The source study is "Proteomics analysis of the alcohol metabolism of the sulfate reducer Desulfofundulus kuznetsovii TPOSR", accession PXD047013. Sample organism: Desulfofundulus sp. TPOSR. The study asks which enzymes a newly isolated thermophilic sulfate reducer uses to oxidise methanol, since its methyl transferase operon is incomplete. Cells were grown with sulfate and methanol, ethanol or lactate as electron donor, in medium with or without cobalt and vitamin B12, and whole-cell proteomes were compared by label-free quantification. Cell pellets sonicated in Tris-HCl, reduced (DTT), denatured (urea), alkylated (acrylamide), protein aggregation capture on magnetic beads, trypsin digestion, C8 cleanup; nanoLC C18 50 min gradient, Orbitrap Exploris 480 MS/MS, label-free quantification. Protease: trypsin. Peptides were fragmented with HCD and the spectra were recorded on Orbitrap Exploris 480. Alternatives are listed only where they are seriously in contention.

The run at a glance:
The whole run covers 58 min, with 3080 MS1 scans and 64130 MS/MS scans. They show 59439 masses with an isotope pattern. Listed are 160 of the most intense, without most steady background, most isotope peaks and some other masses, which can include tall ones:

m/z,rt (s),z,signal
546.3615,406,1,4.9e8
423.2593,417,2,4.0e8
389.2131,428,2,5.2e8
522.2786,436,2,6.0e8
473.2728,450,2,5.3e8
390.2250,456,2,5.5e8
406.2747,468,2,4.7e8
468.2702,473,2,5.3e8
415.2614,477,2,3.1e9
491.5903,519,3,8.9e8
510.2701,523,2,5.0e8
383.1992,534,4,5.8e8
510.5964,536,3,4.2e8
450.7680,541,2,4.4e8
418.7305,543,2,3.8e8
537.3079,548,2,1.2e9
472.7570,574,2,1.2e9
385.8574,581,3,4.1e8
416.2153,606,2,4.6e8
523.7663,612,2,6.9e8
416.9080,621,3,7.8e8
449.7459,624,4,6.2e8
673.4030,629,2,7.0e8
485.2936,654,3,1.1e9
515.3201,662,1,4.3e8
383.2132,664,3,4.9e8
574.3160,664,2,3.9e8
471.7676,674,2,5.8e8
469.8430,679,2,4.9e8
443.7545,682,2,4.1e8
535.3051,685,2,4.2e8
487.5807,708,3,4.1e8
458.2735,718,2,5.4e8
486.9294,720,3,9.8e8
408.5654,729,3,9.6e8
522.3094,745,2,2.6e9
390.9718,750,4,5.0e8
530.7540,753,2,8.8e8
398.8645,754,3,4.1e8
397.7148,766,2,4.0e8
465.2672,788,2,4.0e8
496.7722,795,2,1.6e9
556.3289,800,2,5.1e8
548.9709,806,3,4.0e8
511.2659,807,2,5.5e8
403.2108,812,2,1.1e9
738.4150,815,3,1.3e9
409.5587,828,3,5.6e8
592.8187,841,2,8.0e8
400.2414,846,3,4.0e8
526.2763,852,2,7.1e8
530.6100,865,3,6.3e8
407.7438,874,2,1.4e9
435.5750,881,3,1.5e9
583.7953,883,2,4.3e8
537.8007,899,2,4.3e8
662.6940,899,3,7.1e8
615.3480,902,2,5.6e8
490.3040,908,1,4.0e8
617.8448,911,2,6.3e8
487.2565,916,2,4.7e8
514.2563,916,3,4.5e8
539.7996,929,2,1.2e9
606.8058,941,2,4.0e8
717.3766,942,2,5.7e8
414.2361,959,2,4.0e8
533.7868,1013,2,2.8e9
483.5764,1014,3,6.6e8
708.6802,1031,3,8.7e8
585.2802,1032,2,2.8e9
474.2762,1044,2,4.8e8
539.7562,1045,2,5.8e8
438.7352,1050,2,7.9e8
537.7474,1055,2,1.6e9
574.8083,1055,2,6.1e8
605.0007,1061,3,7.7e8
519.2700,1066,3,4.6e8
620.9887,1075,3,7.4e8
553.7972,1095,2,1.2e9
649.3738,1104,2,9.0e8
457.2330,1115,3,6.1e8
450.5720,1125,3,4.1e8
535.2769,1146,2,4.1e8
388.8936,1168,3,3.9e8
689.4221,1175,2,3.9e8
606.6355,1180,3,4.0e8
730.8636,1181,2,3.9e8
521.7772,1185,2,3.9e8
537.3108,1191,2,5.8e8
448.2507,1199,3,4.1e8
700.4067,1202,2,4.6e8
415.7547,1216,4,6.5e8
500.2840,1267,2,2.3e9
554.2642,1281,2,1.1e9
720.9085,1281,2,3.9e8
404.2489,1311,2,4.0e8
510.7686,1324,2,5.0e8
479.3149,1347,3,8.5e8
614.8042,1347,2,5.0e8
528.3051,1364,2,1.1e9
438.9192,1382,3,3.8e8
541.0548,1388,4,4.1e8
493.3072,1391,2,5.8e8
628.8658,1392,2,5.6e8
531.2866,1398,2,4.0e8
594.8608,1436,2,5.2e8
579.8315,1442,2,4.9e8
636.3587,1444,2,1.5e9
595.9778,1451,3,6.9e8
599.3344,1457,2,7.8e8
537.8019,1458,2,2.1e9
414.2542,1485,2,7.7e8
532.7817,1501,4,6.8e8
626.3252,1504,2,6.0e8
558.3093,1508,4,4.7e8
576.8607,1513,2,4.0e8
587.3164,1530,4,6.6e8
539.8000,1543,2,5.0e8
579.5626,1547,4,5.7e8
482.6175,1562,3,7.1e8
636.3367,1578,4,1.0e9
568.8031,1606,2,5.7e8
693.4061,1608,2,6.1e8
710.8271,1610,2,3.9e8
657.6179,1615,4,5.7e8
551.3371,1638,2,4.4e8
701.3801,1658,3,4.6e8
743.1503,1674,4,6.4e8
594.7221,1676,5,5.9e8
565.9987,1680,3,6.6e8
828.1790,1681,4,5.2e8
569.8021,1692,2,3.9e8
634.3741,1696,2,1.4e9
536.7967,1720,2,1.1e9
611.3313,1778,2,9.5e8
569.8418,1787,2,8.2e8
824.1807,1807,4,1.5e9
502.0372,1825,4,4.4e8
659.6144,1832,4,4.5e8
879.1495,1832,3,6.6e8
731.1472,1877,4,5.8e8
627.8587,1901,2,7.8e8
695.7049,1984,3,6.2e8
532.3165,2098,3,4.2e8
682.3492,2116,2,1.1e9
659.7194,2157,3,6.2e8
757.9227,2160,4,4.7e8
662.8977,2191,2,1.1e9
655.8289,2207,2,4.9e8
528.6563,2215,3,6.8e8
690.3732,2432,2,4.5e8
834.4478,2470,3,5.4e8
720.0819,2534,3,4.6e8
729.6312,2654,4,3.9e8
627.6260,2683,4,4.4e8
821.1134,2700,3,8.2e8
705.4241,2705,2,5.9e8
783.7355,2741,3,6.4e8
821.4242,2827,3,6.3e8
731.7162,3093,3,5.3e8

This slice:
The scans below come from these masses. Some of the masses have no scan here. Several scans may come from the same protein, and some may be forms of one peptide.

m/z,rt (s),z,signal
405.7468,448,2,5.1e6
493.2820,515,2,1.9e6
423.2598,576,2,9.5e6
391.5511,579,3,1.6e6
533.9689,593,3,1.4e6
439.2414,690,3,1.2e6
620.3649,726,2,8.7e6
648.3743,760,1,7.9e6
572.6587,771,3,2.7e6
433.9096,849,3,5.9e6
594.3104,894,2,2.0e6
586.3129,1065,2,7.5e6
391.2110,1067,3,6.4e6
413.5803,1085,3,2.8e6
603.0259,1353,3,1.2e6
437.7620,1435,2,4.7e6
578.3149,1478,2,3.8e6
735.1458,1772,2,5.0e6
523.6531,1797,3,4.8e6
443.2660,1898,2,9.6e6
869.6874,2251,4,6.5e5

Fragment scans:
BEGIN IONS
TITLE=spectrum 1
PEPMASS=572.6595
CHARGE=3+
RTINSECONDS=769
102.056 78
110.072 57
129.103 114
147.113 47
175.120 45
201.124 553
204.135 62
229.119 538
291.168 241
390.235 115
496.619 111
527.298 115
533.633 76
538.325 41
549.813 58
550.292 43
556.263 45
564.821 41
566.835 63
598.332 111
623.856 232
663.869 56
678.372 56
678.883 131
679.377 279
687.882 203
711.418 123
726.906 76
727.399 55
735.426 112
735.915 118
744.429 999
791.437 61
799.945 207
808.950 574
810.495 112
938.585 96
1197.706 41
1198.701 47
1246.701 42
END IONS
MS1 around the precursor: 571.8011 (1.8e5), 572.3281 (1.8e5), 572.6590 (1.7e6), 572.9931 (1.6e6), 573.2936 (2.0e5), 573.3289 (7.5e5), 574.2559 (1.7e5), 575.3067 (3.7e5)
Peptide matches:
* VELQNGHKVLAHVSGK - 0.99
Source protein: Translation initiation factor IF-1 (infA, A0A1M6GA34, Desulfofundulus thermosubterraneus)
What each peak is:
102.056,imm(E)
110.072,imm(H)
129.103,y1-H2O
147.113,y1
201.124,a2
204.135,y2
229.119,b2
291.168,y3
390.235,y4
496.619,y14^3
527.298,y5
538.325,y10^2
566.835,y11^2
598.332,y6
623.856,y12^2
663.869,b12^2
678.883,y13-H2O^2
679.377,y13-NH3^2
687.882,y13^2
711.418,y7
735.426,y14-H2O^2
735.915,y14-NH3^2
744.429,y14^2
799.945,y15-H2O^2
808.950,y15^2
810.495,y8
938.585,y9
1246.701,y12

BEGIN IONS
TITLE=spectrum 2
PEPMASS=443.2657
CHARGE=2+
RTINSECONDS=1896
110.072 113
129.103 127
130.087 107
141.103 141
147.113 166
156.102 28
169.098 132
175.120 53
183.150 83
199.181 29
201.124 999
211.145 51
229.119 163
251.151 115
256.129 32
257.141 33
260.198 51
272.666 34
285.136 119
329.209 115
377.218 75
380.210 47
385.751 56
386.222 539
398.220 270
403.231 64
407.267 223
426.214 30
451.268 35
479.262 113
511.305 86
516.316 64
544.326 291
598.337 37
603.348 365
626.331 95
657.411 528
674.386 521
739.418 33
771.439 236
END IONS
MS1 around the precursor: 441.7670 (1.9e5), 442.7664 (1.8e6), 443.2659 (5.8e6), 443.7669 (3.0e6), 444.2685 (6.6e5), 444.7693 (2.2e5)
Peptide matches:
* DILHFLK - 0.99
Source protein: CBS domain-containing protein (GFC01_14550, A0A6N7IVI6, Desulfofundulus thermobenzoicus)
What each peak is:
110.072,imm(H)
129.103,y1-H2O
130.087,y1-NH3
147.113,y1
201.124,a2
229.119,b2
251.151,internal-LH
257.141,internal-HF-CO
260.198,y2
272.666,y4^2
285.136,internal-HF
329.209,y5^2
385.751,y6^2
398.220,internal-LHF
407.267,y3
451.268,a4
479.262,b4
511.305,internal-ILHF
544.326,y4
598.337,a5
626.331,b5
657.411,y5
739.418,b6

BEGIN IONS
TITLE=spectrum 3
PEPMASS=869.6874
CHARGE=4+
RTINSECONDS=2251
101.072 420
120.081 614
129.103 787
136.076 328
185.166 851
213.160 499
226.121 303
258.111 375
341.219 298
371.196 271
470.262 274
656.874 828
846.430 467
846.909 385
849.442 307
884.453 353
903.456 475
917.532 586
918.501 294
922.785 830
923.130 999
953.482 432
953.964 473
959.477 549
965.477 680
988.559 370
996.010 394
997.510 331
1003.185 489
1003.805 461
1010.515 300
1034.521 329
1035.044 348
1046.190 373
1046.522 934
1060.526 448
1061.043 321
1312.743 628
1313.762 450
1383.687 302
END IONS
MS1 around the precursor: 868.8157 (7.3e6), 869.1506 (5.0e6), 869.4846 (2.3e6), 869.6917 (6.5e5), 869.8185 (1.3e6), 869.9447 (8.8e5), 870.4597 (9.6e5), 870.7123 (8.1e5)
Peptide matches: unassigned

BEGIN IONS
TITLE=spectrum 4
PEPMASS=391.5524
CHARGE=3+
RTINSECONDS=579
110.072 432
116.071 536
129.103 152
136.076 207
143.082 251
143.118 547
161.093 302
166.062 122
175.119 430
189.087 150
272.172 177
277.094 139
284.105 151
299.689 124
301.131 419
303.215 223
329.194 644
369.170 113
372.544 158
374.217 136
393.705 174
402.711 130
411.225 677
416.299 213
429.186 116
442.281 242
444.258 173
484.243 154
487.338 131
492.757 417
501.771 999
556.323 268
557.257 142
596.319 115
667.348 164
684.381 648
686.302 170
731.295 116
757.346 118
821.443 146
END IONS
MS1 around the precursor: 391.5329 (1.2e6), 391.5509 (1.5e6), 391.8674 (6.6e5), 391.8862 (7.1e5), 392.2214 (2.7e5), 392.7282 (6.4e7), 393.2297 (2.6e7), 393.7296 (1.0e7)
Peptide matches:
* GLDRDEALKR - 0.99
Source protein: Dephospho-CoA kinase (coaE, A0A1M6G3C4, Desulfofundulus thermosubterraneus)
What each peak is:
143.118,a2
175.119,y1
299.689,y5-H2O^2
303.215,y2
372.544,y9^3
416.299,y3
444.258,y7^2
487.338,y4
501.771,y8^2
757.346,b7
Probably mixed in: STYHQNLGPR (3+, m/z 391.53): b2 189.087, y2 272.172, y3 329.194, y4 442.281, y5 556.323, y6 684.381, y7 821.443

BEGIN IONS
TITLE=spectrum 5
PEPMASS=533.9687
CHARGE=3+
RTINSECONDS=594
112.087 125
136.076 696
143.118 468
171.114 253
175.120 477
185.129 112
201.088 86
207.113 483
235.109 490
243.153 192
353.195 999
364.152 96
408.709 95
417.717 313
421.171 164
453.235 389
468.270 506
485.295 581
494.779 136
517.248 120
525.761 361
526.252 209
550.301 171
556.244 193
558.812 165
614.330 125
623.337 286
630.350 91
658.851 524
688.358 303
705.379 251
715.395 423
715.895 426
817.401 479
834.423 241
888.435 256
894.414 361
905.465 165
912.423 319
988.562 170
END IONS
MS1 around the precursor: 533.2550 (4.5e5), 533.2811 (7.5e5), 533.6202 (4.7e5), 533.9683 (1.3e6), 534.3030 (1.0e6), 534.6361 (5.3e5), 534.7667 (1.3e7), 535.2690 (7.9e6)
Peptide matches:
* AVIAEQGSGLNEKRK - 0.90
Source protein: IS607 family transposase (GFC01_02185, A0A6N7IMF1, Desulfofundulus thermobenzoicus)
What each peak is:
112.087,imm(R-NH3)
143.118,a2
171.114,b2
494.779,y9^2
550.301,y10-NH3^2
558.812,y10^2
614.330,y11-H2O^2
623.337,y11^2
658.851,y12^2
715.395,y13^2
715.895,y13^2 13C
988.562,y9
Probably mixed in: YAEGYPGRR (2+, m/z 534.77): y1 175.120, b2 235.109, b3 364.152, b4 421.171, y4 485.295, y6 705.379, y7 834.423, b8 894.414, y8 905.465

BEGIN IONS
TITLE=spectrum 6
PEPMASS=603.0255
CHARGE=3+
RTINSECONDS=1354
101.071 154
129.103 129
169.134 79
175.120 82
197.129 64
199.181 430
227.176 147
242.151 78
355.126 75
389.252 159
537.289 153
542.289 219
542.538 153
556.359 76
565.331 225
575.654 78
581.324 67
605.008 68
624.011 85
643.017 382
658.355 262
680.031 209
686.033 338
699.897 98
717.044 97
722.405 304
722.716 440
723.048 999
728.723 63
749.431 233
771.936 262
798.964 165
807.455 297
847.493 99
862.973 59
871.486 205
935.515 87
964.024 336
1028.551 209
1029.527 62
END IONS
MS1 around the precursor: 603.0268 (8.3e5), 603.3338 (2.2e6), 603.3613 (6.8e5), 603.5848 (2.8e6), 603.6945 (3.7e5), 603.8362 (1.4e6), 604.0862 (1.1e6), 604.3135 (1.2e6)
Peptide matches:
* IPVVDGDNRVVGIVARK - 0.90
Source protein: CBS domain-containing protein (GFC01_14550, A0A6N7IVI6, Desulfofundulus thermobenzoicus)
What each peak is:
129.103,y1-H2O
556.359,y10^2
565.331,y16^3
699.897,y13^2
749.431,y14^2
798.964,y15^2
847.493,y16^2

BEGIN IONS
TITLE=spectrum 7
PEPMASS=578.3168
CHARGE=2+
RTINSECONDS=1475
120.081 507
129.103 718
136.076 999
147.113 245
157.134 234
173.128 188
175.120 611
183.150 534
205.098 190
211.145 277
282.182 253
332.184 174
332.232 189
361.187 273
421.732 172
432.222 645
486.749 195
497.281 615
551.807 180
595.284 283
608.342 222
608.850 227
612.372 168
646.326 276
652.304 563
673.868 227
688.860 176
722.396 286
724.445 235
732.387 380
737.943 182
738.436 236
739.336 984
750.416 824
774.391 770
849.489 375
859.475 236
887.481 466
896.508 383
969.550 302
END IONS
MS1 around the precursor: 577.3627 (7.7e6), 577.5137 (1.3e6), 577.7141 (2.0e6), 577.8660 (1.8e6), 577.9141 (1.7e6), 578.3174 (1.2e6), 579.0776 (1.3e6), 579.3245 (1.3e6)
Peptide matches: unidentified

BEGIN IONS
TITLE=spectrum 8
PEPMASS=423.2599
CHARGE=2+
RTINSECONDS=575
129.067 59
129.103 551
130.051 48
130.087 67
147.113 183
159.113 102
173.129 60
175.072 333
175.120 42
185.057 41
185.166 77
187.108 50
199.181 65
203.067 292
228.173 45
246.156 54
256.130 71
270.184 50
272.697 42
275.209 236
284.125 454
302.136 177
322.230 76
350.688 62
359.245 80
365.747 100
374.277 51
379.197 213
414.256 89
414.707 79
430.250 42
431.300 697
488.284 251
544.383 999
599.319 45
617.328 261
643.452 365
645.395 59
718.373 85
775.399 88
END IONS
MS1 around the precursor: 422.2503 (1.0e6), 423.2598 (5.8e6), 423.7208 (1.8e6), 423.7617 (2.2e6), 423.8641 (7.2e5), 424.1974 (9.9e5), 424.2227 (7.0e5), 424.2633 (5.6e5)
Peptide matches:
* DSVIGVKK - 0.99
Source protein: TIGR00282 family metallophosphoesterase (SAMN02745219_00351, A0A1M6B8Y6, Desulfofundulus thermosubterraneus)
What each peak is:
129.103,y1-H2O
130.087,y1-NH3
147.113,y1
159.113,internal-SV-CO
175.072,a2
185.057,b2-H2O
187.108,internal-SV
203.067,b2
228.173,internal-VK
270.184,internal-VIG
272.697,y5^2
275.209,y2
284.125,b3-H2O
302.136,b3
322.230,y6^2
365.747,y7^2
374.277,y3
414.256,parent-H2O^2
431.300,y4
544.383,y5
643.452,y6
Probably mixed in: AGTEELAR (2+, m/z 423.72): b2 129.067, y1 175.120, y2 246.156, y3 359.245, y4 488.284, y5 617.328, y6 718.373, y7 775.399

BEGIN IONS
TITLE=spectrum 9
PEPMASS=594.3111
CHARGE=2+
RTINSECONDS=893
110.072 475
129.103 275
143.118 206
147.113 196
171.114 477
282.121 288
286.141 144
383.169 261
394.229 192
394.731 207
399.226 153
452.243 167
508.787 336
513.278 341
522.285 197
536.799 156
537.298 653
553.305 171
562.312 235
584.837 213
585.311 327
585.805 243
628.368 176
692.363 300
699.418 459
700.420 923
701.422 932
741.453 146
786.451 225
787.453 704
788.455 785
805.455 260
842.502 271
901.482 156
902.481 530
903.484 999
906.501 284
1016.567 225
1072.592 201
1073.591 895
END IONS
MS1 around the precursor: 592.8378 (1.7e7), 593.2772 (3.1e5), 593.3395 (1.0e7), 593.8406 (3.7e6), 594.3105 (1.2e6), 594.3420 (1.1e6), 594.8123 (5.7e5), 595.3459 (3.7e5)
Peptide matches:
* TGHTVGEIM(+15.99)VK - 0.60
Source protein: CBS domain-containing protein (GFC01_14550, A0A6N7IVI6, Desulfofundulus thermobenzoicus), if the peptide is right
What each peak is:
110.072,imm(H)
129.103,y1-H2O
147.113,y1
562.312,parent-CH4SO^2
585.311,parent-H2O^2
585.805,parent-NH3^2
628.368,y6-CH4SO
692.363,y6

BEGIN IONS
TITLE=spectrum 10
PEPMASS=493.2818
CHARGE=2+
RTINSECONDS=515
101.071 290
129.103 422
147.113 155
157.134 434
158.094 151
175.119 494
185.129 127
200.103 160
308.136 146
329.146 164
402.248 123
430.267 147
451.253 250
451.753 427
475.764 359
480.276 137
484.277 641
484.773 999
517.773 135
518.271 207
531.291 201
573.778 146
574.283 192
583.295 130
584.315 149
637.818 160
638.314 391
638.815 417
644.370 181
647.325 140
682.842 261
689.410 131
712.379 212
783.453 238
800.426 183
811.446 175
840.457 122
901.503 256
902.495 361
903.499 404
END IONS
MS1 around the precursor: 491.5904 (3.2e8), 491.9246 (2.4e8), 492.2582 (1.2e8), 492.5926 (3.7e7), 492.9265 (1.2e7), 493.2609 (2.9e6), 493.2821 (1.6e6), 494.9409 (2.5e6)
Peptide matches:
* QGRLEQVR - 0.99
Source protein: GTP cyclohydrolase 1 type 2 homolog (SAMN02745219_03360, A0A1M6M826, Desulfofundulus thermosubterraneus)
What each peak is:
101.071,a1
158.094,a2
175.119,y1
402.248,y3
484.277,parent-H2O^2
484.773,parent-NH3^2
531.291,y4
584.315,b5
644.370,y5
712.379,b6
783.453,y6-NH3
811.446,b7

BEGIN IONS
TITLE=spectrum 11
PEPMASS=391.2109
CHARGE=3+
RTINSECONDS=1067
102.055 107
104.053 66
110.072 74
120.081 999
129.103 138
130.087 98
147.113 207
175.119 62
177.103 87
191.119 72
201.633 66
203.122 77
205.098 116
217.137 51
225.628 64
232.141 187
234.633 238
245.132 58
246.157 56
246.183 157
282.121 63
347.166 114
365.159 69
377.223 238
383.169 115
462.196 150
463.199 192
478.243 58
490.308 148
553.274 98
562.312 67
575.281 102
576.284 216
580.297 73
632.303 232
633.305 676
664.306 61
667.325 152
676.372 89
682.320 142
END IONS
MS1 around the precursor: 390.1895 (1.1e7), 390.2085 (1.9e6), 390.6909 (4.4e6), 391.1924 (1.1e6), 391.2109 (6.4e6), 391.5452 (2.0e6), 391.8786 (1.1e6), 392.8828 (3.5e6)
Peptide matches:
* TGHTVGEIMVK - 0.99
Source protein: CBS domain-containing protein (GFC01_14550, A0A6N7IVI6, Desulfofundulus thermobenzoicus)
What each peak is:
102.055,imm(E)
104.053,imm(M)
110.072,imm(H)
129.103,y1-H2O
130.087,y1-NH3
147.113,y1
246.183,y2
377.223,y3
478.243,b5-H2O
490.308,y4
553.274,b6
664.306,b7-H2O
676.372,y6
682.320,b7
Probably mixed in: FGLDDGR (2+, m/z 390.19): y1 175.119, b2 205.098, y2 232.141, y3 347.166, y4 462.196, y5 575.281, y6 632.303

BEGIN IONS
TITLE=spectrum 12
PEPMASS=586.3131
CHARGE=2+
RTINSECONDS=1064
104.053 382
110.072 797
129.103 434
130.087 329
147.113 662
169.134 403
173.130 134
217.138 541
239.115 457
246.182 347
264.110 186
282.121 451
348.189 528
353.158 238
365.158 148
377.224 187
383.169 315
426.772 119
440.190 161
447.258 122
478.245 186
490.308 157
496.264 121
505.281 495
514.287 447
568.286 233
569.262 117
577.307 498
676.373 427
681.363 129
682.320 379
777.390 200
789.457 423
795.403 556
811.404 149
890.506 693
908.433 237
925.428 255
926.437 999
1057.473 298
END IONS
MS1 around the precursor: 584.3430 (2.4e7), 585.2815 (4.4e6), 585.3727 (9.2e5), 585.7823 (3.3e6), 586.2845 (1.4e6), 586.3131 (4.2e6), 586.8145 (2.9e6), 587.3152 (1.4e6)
Same neutral mass as scan 11, in a different charge state and at about the same time. The peaks in common include scan 11's b7, y1, y2, y3, y4 and y6.
Peptide matches:
* TGHTVGEIMVK - 0.98
Source protein: CBS domain-containing protein (GFC01_14550, A0A6N7IVI6, Desulfofundulus thermobenzoicus)
What each peak is:
104.053,imm(M)
110.072,imm(H)
129.103,y1-H2O
130.087,y1-NH3
147.113,y1
239.115,internal-HT
246.182,y2
377.224,y3
478.245,b5-H2O
490.308,y4
577.307,parent-H2O^2
676.373,y6
682.320,b7
777.390,b8-H2O
795.403,b8
908.433,b9-H2O
926.437,b9

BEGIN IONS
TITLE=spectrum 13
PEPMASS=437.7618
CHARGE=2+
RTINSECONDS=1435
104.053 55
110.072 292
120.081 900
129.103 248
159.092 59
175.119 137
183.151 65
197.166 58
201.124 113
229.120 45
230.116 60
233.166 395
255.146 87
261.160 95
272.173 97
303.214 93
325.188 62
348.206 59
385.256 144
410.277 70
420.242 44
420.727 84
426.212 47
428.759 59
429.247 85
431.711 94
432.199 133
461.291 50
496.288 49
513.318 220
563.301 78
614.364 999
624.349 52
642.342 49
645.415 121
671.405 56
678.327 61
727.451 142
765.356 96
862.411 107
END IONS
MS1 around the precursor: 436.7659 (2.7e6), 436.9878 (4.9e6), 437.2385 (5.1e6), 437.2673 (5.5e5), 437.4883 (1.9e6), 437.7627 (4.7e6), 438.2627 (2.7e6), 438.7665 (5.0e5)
Peptide matches:
* FLTQLPR - 0.99
Source protein: TIGR00282 family metallophosphoesterase (SAMN02745219_00351, A0A1M6B8Y6, Desulfofundulus thermosubterraneus)
What each peak is:
120.081,imm(F)
175.119,y1
230.116,internal-TQ
233.166,a2
255.146,y2-NH3
261.160,b2
272.173,y2
385.256,y3
428.759,parent-H2O^2
429.247,parent-NH3^2
496.288,y4-NH3
513.318,y4
614.364,y5
727.451,y6

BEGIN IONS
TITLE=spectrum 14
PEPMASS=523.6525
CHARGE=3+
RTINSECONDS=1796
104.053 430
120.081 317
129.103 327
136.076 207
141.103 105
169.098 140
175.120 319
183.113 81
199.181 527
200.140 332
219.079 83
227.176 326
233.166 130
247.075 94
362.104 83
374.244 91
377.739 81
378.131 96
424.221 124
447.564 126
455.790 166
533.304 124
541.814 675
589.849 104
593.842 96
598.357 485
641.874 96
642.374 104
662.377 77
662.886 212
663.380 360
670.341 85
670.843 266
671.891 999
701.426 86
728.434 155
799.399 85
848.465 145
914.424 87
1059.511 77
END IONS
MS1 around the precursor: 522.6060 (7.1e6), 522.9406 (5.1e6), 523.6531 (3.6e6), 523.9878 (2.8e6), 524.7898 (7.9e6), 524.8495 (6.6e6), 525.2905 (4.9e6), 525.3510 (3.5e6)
Peptide matches:
* LLFIGDIVGRPGRR - 0.90
Source protein: TIGR00282 family metallophosphoesterase (SAMN02745219_00351, A0A1M6B8Y6, Desulfofundulus thermosubterraneus)
What each peak is:
120.081,imm(F)
175.120,y1
199.181,a2
227.176,b2
374.244,b3
455.790,y8^2
533.304,y10-NH3^2
541.814,y10^2
589.849,y11-NH3^2
598.357,y11^2
662.886,y12-H2O^2
663.380,y12-NH3^2
671.891,y12^2
728.434,y13^2

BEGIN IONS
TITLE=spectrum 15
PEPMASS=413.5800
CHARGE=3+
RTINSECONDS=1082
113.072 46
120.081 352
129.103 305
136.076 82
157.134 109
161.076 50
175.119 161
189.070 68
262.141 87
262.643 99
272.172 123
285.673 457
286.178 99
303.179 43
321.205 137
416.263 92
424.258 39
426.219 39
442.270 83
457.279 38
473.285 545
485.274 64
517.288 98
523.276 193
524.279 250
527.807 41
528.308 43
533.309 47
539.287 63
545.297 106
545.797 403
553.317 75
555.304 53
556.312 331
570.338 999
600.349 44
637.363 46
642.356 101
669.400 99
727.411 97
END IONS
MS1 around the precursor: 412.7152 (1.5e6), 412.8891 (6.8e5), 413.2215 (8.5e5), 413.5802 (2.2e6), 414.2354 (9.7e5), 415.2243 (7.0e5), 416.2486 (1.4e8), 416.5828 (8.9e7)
Peptide matches:
* ALKENLPGLQR - 0.99
Source protein: TIGR00282 family metallophosphoesterase (SAMN02745219_00351, A0A1M6B8Y6, Desulfofundulus thermosubterraneus)
What each peak is:
157.134,a2
175.119,y1
285.673,y5^2
303.179,y2
416.263,y3
424.258,b4-H2O
442.270,b4
473.285,y4
485.274,internal-LKEN
527.807,y9^2
528.308,y9^2 13C
539.287,b5-NH3
553.317,y5-NH3
556.312,b5
570.338,y5
669.400,b6

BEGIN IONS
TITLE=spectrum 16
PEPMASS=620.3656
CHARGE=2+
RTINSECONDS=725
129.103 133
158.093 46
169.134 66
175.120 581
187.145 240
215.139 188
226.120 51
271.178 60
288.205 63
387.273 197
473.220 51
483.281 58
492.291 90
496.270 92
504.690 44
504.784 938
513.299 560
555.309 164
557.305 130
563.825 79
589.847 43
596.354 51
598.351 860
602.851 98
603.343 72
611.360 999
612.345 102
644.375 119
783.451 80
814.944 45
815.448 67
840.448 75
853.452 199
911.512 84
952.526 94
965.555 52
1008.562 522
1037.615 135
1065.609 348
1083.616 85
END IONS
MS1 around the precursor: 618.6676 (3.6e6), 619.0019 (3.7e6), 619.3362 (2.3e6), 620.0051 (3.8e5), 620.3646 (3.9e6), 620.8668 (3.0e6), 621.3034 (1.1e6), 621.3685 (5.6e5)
Peptide matches:
* LTPQRQEVLR - 0.99
Source protein: Transcriptional repressor (GFC01_12760, A0A6N7IT52, Desulfofundulus thermobenzoicus)
What each peak is:
158.093,y1-NH3
175.120,y1
187.145,a2
215.139,b2
226.120,internal-PQ
271.178,y2-NH3
288.205,y2
387.273,y3
504.784,y8-NH3^2
513.299,y8^2
555.309,y9-NH3^2
563.825,y9^2
596.354,b5
611.360,parent-H2O^2
644.375,y5
783.451,y6-NH3
853.452,b7
911.512,y7-NH3
952.526,b8
1008.562,y8-NH3
1037.615,a9
1065.609,b9

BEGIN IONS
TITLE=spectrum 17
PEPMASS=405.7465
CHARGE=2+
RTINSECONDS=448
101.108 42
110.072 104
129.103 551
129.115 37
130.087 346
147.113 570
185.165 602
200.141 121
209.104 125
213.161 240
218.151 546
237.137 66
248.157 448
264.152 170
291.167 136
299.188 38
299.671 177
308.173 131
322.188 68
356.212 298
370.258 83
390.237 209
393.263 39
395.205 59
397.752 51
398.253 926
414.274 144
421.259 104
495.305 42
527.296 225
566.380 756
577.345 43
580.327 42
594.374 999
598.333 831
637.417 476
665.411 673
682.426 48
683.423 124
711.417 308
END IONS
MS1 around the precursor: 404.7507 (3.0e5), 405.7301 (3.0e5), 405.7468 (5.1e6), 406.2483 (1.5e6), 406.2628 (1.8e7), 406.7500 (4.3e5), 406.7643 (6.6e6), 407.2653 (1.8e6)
Compared with scan 1, this peptide measures about 905.48 Da lighter. Shared peaks include scan 1's y1, y3, y4, y5, y6 and y7. Shifted by that mass, divided by the ion's charge: that scan's y15^2 to 356.212 (y7^2 here).
Peptide matches:
* VLAHVSGK - 0.99
Source protein: Translation initiation factor IF-1 (infA, A0A1M6GA34, Desulfofundulus thermosubterraneus)
What each peak is:
101.108,imm(K)
110.072,imm(H)
129.103,y1-H2O
130.087,y1-NH3
147.113,y1
185.165,a2
213.161,b2
264.152,y5^2
291.167,y3
299.671,y6^2
308.173,internal-AHV
322.188,internal-LAH
356.212,y7^2
390.237,y4
393.263,a4
395.205,internal-AHVS
421.259,b4
527.296,y5
580.327,y6-H2O
598.333,y6
711.417,y7

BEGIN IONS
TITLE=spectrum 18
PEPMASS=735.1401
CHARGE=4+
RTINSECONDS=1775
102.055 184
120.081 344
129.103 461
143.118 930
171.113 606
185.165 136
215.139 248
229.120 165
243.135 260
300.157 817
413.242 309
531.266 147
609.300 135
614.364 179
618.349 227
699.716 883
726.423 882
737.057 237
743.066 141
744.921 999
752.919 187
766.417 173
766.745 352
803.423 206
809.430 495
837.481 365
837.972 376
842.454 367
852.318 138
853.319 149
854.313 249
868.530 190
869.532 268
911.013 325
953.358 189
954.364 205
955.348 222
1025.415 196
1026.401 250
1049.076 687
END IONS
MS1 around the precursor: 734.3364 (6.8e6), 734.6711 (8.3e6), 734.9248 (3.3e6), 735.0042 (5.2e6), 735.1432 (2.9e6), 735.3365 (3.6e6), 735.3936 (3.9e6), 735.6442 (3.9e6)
Peptide matches: not identified

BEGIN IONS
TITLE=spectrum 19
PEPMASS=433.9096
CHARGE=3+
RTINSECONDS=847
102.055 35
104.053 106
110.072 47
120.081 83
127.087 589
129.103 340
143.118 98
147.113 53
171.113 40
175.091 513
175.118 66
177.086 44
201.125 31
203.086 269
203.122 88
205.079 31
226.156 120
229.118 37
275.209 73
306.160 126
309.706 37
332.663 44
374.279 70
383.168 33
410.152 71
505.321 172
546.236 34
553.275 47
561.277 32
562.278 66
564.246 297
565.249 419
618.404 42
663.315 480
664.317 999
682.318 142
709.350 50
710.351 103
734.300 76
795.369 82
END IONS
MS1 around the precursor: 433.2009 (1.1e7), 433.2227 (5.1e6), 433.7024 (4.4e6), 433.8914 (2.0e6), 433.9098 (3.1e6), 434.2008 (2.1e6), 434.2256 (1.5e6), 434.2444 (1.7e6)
Relative to scan 12, the neutral mass is about 128.10 Da heavier. The peaks in common include scan 12's b7 and y1. Shifted by that mass: scan 12's y2 to 374.279 (y3 here), y3 to 505.321 (y4 here), y4 to 618.404 (y5 here).
Peptide matches:
* TGHTVGEIMVKK - 0.99
Source protein: CBS domain-containing protein (GFC01_14550, A0A6N7IVI6, Desulfofundulus thermobenzoicus)
What each peak is:
102.055,imm(E)
104.053,imm(M)
110.072,imm(H)
129.103,y1-H2O
147.113,y1
275.209,y2
309.706,y5^2
332.663,b7-H2O^2
374.279,y3
505.321,y4
553.275,b6
618.404,y5
682.318,b7

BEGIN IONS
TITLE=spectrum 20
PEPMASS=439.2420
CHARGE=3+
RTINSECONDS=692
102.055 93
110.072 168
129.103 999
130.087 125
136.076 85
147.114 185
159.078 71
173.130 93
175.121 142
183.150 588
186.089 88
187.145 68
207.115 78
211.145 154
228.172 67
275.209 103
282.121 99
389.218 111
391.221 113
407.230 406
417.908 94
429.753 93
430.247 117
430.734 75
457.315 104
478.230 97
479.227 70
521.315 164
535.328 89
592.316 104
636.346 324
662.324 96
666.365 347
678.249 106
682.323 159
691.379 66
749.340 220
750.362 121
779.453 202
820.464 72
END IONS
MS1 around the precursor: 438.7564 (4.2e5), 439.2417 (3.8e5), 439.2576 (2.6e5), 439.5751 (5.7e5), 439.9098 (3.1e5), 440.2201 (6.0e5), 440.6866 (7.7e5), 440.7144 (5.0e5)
Compared with scan 19, this peptide measures about 16.00 Da heavier. Recurring here: scan 19's b7, y1 and y2. Moved by the same mass: scan 19's y4 to 521.315.
Peptide matches:
* TGHTVGEIM(+15.99)VKK - 0.99
Source protein: CBS domain-containing protein (GFC01_14550, A0A6N7IVI6, Desulfofundulus thermobenzoicus)
What each peak is:
102.055,imm(E)
110.072,imm(H)
129.103,y1-H2O
130.087,y1-NH3
147.114,y1
159.078,b2
275.209,y2
417.908,parent-CH4SO^3
457.315,y4-CH4SO
521.315,y4
682.323,b7
820.464,y7

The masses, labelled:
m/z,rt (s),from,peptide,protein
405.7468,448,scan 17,VLAHVSGK,infA
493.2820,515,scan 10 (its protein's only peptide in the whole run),QGRLEQVR,GTP cyclohydrolase 1 type 2 homolog (A0A1M6M826) (rests on one peptide)
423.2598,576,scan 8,DSVIGVKK,TIGR00282 family metallophosphoesterase (A0A1M6B8Y6)
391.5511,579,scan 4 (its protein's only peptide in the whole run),GLDRDEALKR,coaE (rests on one peptide)
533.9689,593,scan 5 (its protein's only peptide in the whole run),AVIAEQGSGLNEKRK,IS607 family transposase (A0A6N7IMF1) (rests on one peptide)
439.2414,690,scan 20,TGHTVGEIM(+15.99)VKK,CBS domain-containing protein (A0A6N7IVI6)
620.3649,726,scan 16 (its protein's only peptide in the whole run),LTPQRQEVLR,Transcriptional repressor (A0A6N7IT52) (rests on one peptide)
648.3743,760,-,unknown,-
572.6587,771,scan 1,VELQNGHKVLAHVSGK,infA
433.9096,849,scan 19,TGHTVGEIMVKK,CBS domain-containing protein (A0A6N7IVI6)
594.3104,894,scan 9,TGHTVGEIM(+15.99)VK (uncertain),"CBS domain-containing protein (A0A6N7IVI6), if the peptide is right"
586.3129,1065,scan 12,TGHTVGEIMVK,CBS domain-containing protein (A0A6N7IVI6)
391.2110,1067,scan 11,TGHTVGEIMVK,CBS domain-containing protein (A0A6N7IVI6)
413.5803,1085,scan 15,ALKENLPGLQR,TIGR00282 family metallophosphoesterase (A0A1M6B8Y6)
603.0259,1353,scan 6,IPVVDGDNRVVGIVARK,CBS domain-containing protein (A0A6N7IVI6)
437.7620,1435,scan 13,FLTQLPR,TIGR00282 family metallophosphoesterase (A0A1M6B8Y6)
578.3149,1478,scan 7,unknown,-
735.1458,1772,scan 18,unknown,-
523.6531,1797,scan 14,LLFIGDIVGRPGRR,TIGR00282 family metallophosphoesterase (A0A1M6B8Y6)
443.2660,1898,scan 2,DILHFLK,CBS domain-containing protein (A0A6N7IVI6)
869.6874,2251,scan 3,unknown,-

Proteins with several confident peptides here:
- Scans 1 and 17: 2 peptides of Translation initiation factor IF-1 (infA, A0A1M6GA34, Desulfofundulus thermosubterraneus). These scans cover residues 26-41 of its 74 residues.
- Scans 2, 6, 11, 12, 19 and 20: 4 peptides of CBS domain-containing protein (GFC01_14550, A0A6N7IVI6, Desulfofundulus thermobenzoicus). These scans cover residues 142-153 and 178-201 of its 201 residues. Scan 9 may belong here too.
- Scans 8, 13, 14 and 15: 4 peptides of TIGR00282 family metallophosphoesterase (SAMN02745219_00351, A0A1M6B8Y6, Desulfofundulus thermosubterraneus). These scans cover residues 3-27, 204-211 and 218-224 of its 259 residues.